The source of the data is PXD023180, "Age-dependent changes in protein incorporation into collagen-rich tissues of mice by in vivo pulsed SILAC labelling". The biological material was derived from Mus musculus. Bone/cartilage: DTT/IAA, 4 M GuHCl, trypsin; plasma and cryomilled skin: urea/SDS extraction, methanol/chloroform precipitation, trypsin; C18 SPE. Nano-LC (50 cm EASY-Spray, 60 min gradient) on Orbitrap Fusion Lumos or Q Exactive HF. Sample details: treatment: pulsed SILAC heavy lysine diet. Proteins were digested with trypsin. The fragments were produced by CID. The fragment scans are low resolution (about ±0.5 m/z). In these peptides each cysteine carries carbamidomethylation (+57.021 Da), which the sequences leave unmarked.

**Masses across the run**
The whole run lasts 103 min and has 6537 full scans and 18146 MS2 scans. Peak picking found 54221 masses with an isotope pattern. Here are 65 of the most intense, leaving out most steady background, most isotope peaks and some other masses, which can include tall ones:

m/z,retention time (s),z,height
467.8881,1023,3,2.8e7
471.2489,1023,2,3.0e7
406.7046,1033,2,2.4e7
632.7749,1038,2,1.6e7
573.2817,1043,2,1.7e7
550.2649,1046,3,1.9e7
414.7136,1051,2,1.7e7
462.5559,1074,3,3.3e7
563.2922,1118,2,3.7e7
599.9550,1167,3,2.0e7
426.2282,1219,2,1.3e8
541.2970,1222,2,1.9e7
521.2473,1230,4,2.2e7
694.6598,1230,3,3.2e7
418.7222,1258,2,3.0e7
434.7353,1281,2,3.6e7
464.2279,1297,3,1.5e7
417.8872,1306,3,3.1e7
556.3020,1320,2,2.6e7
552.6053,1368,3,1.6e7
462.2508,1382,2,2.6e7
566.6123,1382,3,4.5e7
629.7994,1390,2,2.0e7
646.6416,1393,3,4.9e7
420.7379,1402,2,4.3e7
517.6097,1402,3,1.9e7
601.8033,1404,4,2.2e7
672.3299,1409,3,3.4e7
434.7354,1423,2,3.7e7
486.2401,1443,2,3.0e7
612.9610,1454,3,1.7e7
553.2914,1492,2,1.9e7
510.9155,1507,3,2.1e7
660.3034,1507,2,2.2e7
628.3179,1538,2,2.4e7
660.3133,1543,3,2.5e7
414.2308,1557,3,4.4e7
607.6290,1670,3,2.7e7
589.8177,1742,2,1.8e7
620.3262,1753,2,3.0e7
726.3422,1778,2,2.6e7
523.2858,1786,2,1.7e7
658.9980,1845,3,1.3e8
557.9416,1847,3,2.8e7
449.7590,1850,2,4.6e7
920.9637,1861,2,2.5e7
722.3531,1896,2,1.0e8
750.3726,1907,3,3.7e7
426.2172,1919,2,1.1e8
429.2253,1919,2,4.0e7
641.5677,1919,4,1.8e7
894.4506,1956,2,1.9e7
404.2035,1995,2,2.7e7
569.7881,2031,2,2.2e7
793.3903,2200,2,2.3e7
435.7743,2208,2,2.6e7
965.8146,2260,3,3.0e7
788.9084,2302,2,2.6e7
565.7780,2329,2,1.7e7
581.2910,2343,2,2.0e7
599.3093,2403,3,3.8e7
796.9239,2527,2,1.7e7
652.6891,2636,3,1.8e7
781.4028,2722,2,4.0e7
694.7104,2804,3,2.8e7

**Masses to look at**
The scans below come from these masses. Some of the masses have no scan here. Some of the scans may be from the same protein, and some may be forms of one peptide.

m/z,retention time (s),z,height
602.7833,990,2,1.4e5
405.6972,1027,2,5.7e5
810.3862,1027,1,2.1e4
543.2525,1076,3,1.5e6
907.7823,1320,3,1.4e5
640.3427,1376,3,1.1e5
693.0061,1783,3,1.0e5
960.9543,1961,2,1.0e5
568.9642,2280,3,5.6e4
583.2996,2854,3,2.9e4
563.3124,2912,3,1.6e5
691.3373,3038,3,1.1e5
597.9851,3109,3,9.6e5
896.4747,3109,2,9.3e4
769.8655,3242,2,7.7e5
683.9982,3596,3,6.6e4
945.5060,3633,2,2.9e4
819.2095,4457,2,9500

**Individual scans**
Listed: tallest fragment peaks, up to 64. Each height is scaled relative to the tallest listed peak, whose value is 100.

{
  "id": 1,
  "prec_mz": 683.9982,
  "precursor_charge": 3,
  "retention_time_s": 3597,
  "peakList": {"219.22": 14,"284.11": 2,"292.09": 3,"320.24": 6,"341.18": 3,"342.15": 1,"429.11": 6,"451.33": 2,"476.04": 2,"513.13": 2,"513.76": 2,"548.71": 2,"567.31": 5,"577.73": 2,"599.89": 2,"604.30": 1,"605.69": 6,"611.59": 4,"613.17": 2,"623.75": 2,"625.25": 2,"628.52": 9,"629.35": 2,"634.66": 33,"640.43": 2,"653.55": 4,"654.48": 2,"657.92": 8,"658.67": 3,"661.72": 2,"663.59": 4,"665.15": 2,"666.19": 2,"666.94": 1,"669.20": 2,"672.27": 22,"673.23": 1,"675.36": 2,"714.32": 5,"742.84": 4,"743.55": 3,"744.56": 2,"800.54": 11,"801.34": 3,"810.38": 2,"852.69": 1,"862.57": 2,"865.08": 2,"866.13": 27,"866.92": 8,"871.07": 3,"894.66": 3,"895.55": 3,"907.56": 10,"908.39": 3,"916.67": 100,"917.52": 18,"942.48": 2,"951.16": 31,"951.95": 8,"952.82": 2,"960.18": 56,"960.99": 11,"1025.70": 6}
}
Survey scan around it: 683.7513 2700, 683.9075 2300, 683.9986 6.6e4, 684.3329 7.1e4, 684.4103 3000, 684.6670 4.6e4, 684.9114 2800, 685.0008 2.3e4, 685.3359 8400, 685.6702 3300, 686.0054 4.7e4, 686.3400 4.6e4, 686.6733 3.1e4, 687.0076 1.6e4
Fragment annotation: 219.22 [y2], 292.09 [b2], 320.24 [y3], 742.84 [b13(2+)], 800.54 [b14(2+)], 866.13 [b15(2+)], 907.56 [b16-H2O(2+)], 916.67 [b16(2+)], 951.16 [b17-H2O(2+)], 960.18 [b17(2+)]
Likeliest peptide: YKAISEELDHALNDMTSI (99%)
Protein: Tropomyosin alpha-1 chain (Tpm1, P58771)

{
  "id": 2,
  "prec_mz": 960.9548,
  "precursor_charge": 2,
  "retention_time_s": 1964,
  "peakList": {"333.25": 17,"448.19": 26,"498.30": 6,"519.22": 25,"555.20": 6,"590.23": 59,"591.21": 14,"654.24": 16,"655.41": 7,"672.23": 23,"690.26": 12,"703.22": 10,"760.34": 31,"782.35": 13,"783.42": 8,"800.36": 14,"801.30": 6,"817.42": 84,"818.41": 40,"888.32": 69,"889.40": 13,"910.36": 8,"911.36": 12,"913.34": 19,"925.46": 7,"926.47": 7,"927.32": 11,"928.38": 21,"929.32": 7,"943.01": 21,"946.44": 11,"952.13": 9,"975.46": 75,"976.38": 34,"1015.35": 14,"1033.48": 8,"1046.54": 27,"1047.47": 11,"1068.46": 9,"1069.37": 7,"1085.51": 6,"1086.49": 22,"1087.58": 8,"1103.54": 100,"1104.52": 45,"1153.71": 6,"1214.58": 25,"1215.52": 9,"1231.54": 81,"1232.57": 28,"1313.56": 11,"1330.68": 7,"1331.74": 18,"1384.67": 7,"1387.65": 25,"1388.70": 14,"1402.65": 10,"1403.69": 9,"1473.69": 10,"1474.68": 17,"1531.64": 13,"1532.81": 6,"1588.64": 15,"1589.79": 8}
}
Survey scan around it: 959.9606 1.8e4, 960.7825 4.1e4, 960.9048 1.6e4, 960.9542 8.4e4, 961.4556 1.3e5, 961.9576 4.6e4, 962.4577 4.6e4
Fragment annotation: 333.25 [y3], 448.19 [y4], 519.22 [y5], 590.23 [y6], 591.21 [b8], 672.23 [b9-H2O], 690.26 [b9], 703.22 [y7], 760.34 [y8], 800.36 [b10-H2O or y9-NH3], 817.42 [y9], 888.32 [y10], 889.40 [y10 M+1], 925.46 [y22(2+)], 928.38 [b12-H2O], 946.44 [b12], 952.13 [p-H2O(2+)], 975.46 [y11], 976.38 [y11 M+1], 1015.35 [b13-H2O], 1033.48 [b13], 1046.54 [y12], 1047.47 [y12 M+1], 1085.51 [y13-H2O], 1086.49 [b14-H2O or y13-NH3], 1103.54 [y13], 1214.58 [y14-NH3], 1215.52 [y14-NH3 M+1], 1231.54 [y14], 1232.57 [y14 M+1], 1313.56 [b17-H2O], 1330.68 [y15], 1331.74 [b17], 1384.67 [b18-H2O], 1387.65 [y16], 1388.70 [y16 M+1], 1402.65 [b18], 1403.69 [b18 M+1], 1473.69 [b19], 1474.68 [y17], 1531.64 [y18], 1532.81 [y18 M+1], 1588.64 [b20], 1589.79 [b20 M+1]
Likeliest peptide: AGSSSGSGVQGASAGGLAADASR (99%)
Protein: Truncated profilaggrin/filaggrin flaky tail mutant form (Flg, C1KG51)

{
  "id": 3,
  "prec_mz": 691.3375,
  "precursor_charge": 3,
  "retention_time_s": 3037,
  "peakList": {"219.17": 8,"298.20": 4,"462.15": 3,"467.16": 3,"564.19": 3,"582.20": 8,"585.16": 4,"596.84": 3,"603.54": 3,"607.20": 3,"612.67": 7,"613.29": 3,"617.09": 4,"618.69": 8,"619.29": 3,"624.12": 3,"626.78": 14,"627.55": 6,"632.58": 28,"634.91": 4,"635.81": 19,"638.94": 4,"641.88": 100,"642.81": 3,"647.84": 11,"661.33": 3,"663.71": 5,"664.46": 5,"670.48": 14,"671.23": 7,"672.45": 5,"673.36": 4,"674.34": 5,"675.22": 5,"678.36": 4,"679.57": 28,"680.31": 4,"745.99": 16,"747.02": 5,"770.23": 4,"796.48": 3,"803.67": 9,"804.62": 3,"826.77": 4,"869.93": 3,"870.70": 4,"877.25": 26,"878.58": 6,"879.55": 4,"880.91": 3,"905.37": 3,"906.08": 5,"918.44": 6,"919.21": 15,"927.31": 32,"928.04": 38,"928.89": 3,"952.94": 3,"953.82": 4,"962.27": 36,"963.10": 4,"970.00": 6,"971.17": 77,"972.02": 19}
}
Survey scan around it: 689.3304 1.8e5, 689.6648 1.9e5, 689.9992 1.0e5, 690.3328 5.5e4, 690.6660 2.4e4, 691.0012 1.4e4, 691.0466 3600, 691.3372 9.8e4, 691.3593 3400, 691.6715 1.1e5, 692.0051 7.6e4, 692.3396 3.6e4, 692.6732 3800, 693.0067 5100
Against scan 1, this peptide measures about 22.02 Da heavier. Recurring here: that scan's y2. Shifted by that mass, divided by the ion's charge: scan 1's b15(2+) to 877.25, b16(2+) to 927.31, b17(2+) to 971.17.
Fragment annotation: 219.17 [y2], 298.20 [b2], 467.16 [y4], 564.19 [y5-H2O], 582.20 [y5], 596.84 [b10(2+)], 632.58 [b11(2+)], 647.84 [b17(3+)], 670.48 [a6], 745.99 [b13(2+)], 803.67 [b14(2+)], 877.25 [b15(2+)], 927.31 [b16(2+)], 962.27 [b17-H2O(2+)], 971.17 [b17(2+)]
Likeliest peptide: YK(+6)AISEELDHALNDM(ox)TSI (85%)
Protein: Tropomyosin alpha-1 chain (Tpm1, P58771)

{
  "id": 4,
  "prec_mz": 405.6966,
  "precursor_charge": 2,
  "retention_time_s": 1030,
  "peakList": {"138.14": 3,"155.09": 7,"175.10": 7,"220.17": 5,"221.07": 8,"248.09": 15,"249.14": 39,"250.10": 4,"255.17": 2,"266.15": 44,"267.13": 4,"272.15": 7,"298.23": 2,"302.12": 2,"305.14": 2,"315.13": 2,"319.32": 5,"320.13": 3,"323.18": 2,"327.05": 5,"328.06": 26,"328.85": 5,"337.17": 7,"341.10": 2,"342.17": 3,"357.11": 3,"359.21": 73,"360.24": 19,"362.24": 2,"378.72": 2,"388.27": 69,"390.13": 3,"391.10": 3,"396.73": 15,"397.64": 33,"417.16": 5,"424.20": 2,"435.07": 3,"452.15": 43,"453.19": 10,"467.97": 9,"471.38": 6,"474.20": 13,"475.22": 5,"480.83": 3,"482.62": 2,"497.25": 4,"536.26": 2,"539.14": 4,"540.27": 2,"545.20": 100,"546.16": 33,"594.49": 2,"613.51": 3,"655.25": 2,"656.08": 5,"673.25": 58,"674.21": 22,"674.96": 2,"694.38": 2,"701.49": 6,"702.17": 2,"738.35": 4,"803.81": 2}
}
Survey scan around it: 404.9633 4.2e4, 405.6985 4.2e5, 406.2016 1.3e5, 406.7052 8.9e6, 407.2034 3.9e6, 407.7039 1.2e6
Fragment annotation: 175.10 [y1], 248.09 [b2-H2O], 249.14 [b2-NH3], 255.17 [y2-NH3], 266.15 [b2], 272.15 [y2], 328.06 [y6-H2O(2+)], 337.17 [b3], 342.17 [y3-NH3], 359.21 [y3], 360.24 [y3 M+1], 396.73 [p-H2O(2+)], 397.64 [p-NH3(2+)], 424.20 [a4], 435.07 [b4-NH3], 452.15 [b4], 453.19 [b4 M+1], 474.20 [y4], 475.22 [y4 M+1], 539.14 [b5], 545.20 [y5], 546.16 [y5 M+1], 655.25 [y6-H2O], 673.25 [y6], 674.21 [y6 M+1]
Likeliest peptide: HQADSPR (99%)
Protein: Truncated profilaggrin/filaggrin flaky tail mutant form (Flg, C1KG51)

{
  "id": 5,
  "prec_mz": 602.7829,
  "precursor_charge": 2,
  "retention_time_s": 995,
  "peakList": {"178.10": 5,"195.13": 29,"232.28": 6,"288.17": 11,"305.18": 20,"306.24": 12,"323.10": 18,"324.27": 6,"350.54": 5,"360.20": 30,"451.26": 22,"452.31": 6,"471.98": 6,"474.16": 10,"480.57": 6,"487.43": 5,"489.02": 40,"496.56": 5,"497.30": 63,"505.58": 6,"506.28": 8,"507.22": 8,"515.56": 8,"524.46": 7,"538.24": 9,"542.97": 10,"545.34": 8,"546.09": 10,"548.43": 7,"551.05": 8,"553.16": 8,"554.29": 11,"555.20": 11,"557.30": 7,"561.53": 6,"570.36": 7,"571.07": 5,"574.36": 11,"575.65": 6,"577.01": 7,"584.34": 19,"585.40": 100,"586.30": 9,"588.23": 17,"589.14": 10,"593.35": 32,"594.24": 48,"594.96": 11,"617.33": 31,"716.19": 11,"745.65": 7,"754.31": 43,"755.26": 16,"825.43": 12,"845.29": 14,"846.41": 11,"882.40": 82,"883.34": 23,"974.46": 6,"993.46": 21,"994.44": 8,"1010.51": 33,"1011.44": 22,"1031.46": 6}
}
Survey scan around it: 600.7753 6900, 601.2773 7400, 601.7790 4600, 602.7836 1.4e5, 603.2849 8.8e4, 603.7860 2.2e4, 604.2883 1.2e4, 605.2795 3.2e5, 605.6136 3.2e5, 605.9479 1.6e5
Fragment annotation: 195.13 [b2], 232.28 [y2], 305.18 [b3-H2O], 323.10 [b3], 360.20 [y3], 451.26 [b5], 452.31 [b5 M+1], 570.36 [b6-H2O], 574.36 [y10(2+)], 588.23 [b6], 594.24 [p-H2O(2+)], 617.33 [y5], 716.19 [b7], 754.31 [y6], 755.26 [y6 M+1], 825.43 [y7], 845.29 [b8], 882.40 [y8], 883.34 [y8 M+1], 993.46 [y9-NH3], 994.44 [y9-NH3 M+1], 1010.51 [y9], 1011.44 [y9 M+1]
Likeliest peptide: GHQGAHQEQGR (99%)
Protein: Truncated profilaggrin/filaggrin flaky tail mutant form (Flg, C1KG51)

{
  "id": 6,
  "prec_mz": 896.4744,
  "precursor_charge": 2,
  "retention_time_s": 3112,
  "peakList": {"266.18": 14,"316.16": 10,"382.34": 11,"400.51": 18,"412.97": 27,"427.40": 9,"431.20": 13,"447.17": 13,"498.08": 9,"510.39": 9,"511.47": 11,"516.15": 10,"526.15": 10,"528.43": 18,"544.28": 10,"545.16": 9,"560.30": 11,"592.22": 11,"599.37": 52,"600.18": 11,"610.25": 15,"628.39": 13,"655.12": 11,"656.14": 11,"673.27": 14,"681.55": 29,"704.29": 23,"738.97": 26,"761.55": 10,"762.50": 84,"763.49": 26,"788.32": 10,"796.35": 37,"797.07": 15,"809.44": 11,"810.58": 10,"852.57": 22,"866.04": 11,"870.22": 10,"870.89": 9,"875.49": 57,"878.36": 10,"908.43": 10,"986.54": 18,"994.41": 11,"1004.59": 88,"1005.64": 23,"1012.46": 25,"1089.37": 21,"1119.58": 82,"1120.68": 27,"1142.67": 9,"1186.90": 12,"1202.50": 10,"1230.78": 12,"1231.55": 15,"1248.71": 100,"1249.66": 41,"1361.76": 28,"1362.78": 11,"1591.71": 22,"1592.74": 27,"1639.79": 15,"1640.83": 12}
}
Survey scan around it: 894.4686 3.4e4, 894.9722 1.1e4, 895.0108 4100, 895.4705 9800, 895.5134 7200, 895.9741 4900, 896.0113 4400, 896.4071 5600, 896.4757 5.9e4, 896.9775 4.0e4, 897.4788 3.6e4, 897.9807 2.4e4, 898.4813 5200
Fragment annotation: 266.18 [y2], 316.16 [b3], 382.34 [y3-H2O], 431.20 [b4], 510.39 [y4-H2O], 516.15 [a5], 526.15 [b5-H2O], 528.43 [y4], 544.28 [b5], 560.30 [y9(2+)], 599.37 [y5], 600.18 [y5 M+1], 673.27 [b6], 681.55 [y11(2+)], 738.97 [y12(2+)], 762.50 [y6], 763.49 [y6 M+1], 788.32 [b7], 796.35 [y13(2+)], 875.49 [y7], 986.54 [y8-H2O], 1004.59 [y8], 1005.64 [y8 M+1], 1012.46 [b9-H2O], 1119.58 [y9], 1120.68 [y9 M+1], 1248.71 [y10], 1249.66 [y10 M+1], 1361.76 [y11], 1362.78 [y11 M+1], 1591.71 [y13], 1592.74 [y13 M+1], 1639.79 [b14], 1640.83 [b14 M+1]
Likeliest peptide: SIDDLEDELYAQK(+6)LK(+6) (99%)
Protein: Tropomyosin alpha-1 chain (Tpm1, P58771)

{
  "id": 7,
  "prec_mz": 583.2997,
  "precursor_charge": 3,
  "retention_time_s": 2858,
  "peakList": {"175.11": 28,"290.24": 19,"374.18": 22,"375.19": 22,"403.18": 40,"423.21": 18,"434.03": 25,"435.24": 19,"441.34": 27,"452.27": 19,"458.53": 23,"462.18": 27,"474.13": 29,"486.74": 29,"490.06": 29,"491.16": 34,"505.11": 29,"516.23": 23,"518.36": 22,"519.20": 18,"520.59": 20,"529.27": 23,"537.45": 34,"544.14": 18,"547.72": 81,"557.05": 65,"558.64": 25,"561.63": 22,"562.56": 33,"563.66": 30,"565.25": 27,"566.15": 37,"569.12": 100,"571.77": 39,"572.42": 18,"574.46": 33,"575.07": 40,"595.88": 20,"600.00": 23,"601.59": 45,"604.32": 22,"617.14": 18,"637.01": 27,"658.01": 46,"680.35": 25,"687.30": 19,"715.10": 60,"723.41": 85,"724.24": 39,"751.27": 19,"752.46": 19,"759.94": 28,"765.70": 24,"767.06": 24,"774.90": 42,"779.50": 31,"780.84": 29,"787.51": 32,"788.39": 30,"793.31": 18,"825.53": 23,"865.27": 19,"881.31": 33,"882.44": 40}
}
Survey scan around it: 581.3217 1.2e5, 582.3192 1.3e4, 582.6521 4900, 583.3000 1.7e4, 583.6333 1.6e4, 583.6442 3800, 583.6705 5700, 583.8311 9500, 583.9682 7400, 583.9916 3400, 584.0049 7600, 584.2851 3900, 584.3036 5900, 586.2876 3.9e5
Fragment annotation: 175.11 [y1 or b1], 290.24 [y2], 403.18 [y3], 423.21 [y7(2+)], 434.03 [b3], 452.27 [b7(2+)], 474.13 [y4], 516.23 [b8(2+)], 537.45 [y9(2+)], 601.59 [y10(2+)], 658.01 [y11(2+)], 723.41 [y12(2+)], 787.51 [y13(2+) or b13(2+)]
Likeliest peptide: (carb)-MQMLKLDKENAIDR (40%); or (carb)-MQMLKLDKENALDR (40%)
I/L variants: identical fragment masses.
Protein: Tropomyosin alpha-1 chain (Tpm1, P58771) (or a close relative)

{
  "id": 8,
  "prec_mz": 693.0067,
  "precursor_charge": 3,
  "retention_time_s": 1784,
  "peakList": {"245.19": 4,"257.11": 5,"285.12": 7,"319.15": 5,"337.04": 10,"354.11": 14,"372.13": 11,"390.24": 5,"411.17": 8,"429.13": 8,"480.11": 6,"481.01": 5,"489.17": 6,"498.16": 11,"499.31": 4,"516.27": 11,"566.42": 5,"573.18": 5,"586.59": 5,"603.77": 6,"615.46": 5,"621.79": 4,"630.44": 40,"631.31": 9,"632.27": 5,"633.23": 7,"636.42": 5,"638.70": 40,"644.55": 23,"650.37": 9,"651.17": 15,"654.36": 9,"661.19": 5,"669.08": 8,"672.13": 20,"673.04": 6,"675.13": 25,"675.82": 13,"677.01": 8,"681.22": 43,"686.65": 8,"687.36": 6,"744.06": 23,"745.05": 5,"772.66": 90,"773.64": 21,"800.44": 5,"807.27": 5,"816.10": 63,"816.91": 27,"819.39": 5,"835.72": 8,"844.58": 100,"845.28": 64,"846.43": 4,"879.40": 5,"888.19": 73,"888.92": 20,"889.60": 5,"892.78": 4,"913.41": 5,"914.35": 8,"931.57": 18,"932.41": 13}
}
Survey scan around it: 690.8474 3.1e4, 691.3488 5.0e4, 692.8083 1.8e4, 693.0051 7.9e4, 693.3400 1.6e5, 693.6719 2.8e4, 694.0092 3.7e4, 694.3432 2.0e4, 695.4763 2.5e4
Fragment annotation: 285.12 [b4-H2O], 372.13 [b5-H2O or y12-H2O(3+)], 390.24 [b5], 429.13 [b6-H2O], 489.17 [y4], 516.27 [b7-H2O], 566.42 [y12(2+)], 630.44 [y14(2+)], 650.37 [y22(3+)], 675.13 [y6], 744.06 [y16(2+)], 772.66 [y17(2+)], 800.44 [b10-H2O], 816.10 [y18(2+)], 844.58 [y19(2+)], 888.19 [y20(2+)], 931.57 [y21(2+)]
Likeliest peptide: AGSSSGSGVQGASAGGLAADASRR (90%)
Protein: Truncated profilaggrin/filaggrin flaky tail mutant form (Flg, C1KG51)

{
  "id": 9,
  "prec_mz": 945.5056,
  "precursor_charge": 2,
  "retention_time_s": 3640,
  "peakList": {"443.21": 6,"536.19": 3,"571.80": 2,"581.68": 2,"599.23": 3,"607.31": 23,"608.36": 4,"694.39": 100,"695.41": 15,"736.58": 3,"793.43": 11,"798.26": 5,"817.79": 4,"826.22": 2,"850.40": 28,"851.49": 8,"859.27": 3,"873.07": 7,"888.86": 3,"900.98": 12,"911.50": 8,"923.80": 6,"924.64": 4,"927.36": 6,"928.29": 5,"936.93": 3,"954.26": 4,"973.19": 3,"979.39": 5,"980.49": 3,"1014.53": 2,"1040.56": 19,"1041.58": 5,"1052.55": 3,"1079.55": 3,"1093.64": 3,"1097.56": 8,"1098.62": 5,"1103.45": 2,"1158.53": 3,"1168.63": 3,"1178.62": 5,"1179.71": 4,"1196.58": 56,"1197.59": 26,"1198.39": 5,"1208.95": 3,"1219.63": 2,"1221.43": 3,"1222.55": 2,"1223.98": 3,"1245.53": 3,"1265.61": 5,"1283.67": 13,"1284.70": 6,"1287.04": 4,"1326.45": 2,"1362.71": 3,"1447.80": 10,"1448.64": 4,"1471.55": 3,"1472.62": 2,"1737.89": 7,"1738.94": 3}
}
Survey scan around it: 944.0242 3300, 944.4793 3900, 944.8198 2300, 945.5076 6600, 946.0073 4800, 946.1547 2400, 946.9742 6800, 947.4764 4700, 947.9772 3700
Fragment annotation: 607.31 [y5], 608.36 [y5 M+1], 694.39 [y6], 695.41 [y6 M+1], 793.43 [y7], 850.40 [y8], 851.49 [y8 M+1], 911.50 [b8], 1040.56 [b9], 1041.58 [b9 M+1], 1079.55 [b10-H2O], 1097.56 [b10], 1098.62 [b10 M+1], 1168.63 [a11], 1178.62 [b11-H2O], 1179.71 [b11-H2O M+1], 1196.58 [b11], 1197.59 [b11 M+1], 1265.61 [b12-H2O], 1283.67 [b12], 1284.70 [b12 M+1], 1362.71 [b13-H2O], 1447.80 [y13-H2O], 1737.89 [b16], 1738.94 [b16 M+1]
Likeliest peptide: LVVLDEELEGVSPDELK(+6) (99%)
Protein: Glia maturation factor beta (Gmfb, Q9CQI3)

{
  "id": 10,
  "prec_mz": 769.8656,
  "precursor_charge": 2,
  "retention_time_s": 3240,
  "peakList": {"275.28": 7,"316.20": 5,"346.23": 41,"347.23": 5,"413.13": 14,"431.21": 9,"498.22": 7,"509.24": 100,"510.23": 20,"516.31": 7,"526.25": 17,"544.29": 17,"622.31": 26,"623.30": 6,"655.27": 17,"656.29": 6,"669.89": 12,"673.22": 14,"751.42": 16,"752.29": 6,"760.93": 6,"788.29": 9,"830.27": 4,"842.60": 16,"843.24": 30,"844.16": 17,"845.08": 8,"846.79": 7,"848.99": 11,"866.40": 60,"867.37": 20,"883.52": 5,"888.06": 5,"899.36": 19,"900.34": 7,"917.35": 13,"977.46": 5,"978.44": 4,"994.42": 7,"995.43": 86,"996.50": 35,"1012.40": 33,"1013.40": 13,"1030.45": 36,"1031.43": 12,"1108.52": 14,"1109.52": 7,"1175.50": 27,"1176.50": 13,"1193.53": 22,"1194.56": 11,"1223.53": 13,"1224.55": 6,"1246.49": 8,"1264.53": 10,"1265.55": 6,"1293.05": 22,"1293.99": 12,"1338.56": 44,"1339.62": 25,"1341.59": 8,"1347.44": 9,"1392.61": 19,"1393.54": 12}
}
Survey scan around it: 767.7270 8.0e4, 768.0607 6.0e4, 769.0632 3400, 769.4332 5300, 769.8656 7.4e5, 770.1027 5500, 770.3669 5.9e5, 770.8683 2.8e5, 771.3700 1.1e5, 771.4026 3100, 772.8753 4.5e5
Relative to scan 6, this peptide measures about 253.22 Da lighter. Recurring here: that scan's b3, b4, b5, b6 and b7. Moved by the same mass: that scan's y4 to 275.28 (y2 here), y5 to 346.23 (y3 here), y6 to 509.24 (y4 here), y7 to 622.31 (y5 here), y8 to 751.42 (y6 here).
Fragment annotation: 275.28 [y2], 316.20 [b3], 346.23 [y3], 413.13 [b4-H2O], 431.21 [b4], 498.22 [y8(2+)], 509.24 [y4], 510.23 [y4 M+1], 516.31 [a5], 526.25 [b5-H2O], 544.29 [b5], 622.31 [y5], 623.30 [y5 M+1], 655.27 [b6-H2O], 669.89 [y11(2+)], 673.22 [b6], 751.42 [y6], 752.29 [y6 M+1], 760.93 [p-H2O(2+)], 788.29 [b7], 866.40 [y7], 867.37 [y7 M+1], 899.36 [b8-H2O], 917.35 [b8], 977.46 [y8-H2O], 995.43 [y8], 996.50 [y8 M+1], 1012.40 [b9-H2O], 1013.40 [b9-H2O M+1], 1030.45 [b9], 1031.43 [b9 M+1], 1108.52 [y9], 1109.52 [y9 M+1], 1175.50 [b10-H2O], 1176.50 [b10-H2O M+1], 1193.53 [b10], 1194.56 [b10 M+1], 1223.53 [y10], 1224.55 [y10 M+1], 1246.49 [b11-H2O], 1264.53 [b11], 1265.55 [b11 M+1], 1338.56 [y11], 1339.62 [y11 M+1], 1392.61 [b12], 1393.54 [b12 M+1]
Likeliest peptide: SIDDLEDELYAQK (99%)
Protein: Tropomyosin alpha-1 chain (Tpm1, P58771)

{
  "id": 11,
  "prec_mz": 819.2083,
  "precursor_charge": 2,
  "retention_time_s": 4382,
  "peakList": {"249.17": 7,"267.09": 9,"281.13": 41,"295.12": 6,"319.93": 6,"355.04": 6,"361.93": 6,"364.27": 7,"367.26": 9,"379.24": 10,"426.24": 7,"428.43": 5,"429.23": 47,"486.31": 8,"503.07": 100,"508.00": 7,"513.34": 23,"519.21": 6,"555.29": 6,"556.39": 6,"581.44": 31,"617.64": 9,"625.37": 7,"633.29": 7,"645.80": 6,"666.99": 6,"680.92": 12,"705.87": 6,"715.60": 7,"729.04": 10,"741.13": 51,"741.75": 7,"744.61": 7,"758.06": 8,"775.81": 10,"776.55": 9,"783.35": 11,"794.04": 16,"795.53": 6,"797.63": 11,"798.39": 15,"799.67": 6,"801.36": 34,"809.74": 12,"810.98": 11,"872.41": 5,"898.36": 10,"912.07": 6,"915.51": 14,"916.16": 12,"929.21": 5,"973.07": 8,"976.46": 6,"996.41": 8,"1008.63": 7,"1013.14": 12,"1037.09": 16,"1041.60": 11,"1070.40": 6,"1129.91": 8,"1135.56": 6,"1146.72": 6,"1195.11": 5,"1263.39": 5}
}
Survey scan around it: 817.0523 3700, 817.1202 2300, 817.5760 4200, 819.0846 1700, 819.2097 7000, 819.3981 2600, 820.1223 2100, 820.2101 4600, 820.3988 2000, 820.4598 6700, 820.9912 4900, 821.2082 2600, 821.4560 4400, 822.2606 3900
Fragment annotation: no assignments
Likeliest peptide: unknown

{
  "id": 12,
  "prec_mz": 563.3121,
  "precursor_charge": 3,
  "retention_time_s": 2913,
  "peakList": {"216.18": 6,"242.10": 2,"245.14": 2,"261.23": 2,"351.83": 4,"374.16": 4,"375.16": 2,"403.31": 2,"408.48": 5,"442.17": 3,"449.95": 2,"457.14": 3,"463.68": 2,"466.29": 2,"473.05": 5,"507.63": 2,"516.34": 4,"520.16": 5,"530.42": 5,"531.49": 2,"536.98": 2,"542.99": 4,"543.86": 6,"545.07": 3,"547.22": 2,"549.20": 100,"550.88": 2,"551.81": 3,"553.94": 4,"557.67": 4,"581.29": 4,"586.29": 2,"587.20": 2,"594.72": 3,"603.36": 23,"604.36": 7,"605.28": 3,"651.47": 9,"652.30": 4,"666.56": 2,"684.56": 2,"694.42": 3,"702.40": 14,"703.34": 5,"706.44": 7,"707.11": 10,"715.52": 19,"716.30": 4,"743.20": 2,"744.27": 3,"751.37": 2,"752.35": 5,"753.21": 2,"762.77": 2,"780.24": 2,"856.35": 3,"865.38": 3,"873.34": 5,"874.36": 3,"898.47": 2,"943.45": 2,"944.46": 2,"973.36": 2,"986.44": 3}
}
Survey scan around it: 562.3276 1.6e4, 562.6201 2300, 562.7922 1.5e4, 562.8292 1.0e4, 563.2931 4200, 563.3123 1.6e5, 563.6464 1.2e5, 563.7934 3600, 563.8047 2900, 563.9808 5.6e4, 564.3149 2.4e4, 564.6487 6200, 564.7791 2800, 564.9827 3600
Fragment annotation: 408.48 [y7(2+)], 473.05 [y8(2+)], 516.34 [y4], 530.42 [y9(2+)], 594.72 [y10(2+)], 603.36 [y5], 604.36 [y5 M+1], 651.47 [y11(2+)], 702.40 [y6], 703.34 [y6 M+1], 707.11 [b12(2+) or y12-NH3(2+)], 715.52 [y12(2+)], 744.27 [b6], 873.34 [b7], 874.36 [b7 M+1], 986.44 [b8]
Likeliest peptide: (carb)-SKQLEDELVSLQKK (85%)
Protein: Tropomyosin alpha-1 chain (Tpm1, P58771)

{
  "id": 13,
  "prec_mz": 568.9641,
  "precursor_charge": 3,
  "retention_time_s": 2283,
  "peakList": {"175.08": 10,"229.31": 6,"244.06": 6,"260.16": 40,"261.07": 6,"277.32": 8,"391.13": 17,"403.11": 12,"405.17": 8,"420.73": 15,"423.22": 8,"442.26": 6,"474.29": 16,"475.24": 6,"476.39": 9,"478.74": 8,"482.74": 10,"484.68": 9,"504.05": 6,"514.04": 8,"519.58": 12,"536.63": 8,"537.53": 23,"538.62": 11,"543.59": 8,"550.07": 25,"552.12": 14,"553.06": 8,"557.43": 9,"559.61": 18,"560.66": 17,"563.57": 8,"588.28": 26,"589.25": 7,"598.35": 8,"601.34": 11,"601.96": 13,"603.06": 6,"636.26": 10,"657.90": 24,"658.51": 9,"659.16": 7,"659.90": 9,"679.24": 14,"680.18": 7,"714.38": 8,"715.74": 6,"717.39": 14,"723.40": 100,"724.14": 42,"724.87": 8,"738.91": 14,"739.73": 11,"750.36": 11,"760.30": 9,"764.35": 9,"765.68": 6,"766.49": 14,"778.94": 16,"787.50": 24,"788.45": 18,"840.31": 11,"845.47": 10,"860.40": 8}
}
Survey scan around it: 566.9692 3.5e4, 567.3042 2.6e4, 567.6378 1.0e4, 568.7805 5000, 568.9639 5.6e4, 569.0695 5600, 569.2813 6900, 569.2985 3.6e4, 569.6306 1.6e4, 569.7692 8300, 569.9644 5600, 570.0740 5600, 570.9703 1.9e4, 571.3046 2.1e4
Fragment annotation: 175.08 [y1], 260.16 [b2], 391.13 [b3], 403.11 [y3], 423.22 [y7(2+)], 474.29 [y4], 475.24 [y4 M+1], 537.53 [y9(2+)], 559.61 [b9(2+)], 588.28 [y5], 589.25 [y5 M+1], 601.34 [y10(2+)], 657.90 [y11(2+)], 717.39 [y6], 723.40 [y12(2+)], 787.50 [y13(2+)], 845.47 [y7], 860.40 [b7]
Likeliest peptide: MQMLKLDKENAIDR (50%); or MQMLKLDKENALDR (50%)
I/L variants: identical fragment masses.
Protein: Tropomyosin alpha-1 chain (Tpm1, P58771) (or a close relative)

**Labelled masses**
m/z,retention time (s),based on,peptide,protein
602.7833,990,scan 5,GHQGAHQEQGR,Flg
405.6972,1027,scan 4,HQADSPR,Flg
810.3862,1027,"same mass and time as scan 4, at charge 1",HQADSPR,Flg
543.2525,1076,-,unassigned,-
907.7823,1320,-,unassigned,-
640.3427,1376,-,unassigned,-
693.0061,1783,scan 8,AGSSSGSGVQGASAGGLAADASRR,Flg
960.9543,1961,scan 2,AGSSSGSGVQGASAGGLAADASR,Flg
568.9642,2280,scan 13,MQMLKLDKENAIDR (I or L uncertain),Tpm1 (or a close relative)
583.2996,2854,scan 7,(carb)-MQMLKLDKENAIDR (I or L uncertain),Tpm1 (or a close relative)
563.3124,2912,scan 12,(carb)-SKQLEDELVSLQKK,Tpm1
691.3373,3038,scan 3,YK(+6)AISEELDHALNDM(ox)TSI,Tpm1
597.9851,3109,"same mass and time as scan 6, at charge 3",SIDDLEDELYAQK(+6)LK(+6),Tpm1
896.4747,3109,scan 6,SIDDLEDELYAQK(+6)LK(+6),Tpm1
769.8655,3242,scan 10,SIDDLEDELYAQK,Tpm1
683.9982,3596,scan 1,YKAISEELDHALNDMTSI,Tpm1
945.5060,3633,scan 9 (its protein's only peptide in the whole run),LVVLDEELEGVSPDELK(+6),Gmfb (rests on one peptide)
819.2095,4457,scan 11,unassigned,-

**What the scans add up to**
- Scans 1, 3, 6, 7, 10, 12 and 13: 5 peptides of Tropomyosin alpha-1 chain (Tpm1, P58771). These scans cover residues 8-21, 36-49 and 252-284 of its 284 residues. 1 of the peptides could also come from a close relative.
- Scans 2, 4, 5 and 8: 4 peptides of Truncated profilaggrin/filaggrin flaky tail mutant form (Flg, C1KG51). These scans cover residues 351-374, 509-519 and 536-542 of its 1920 residues.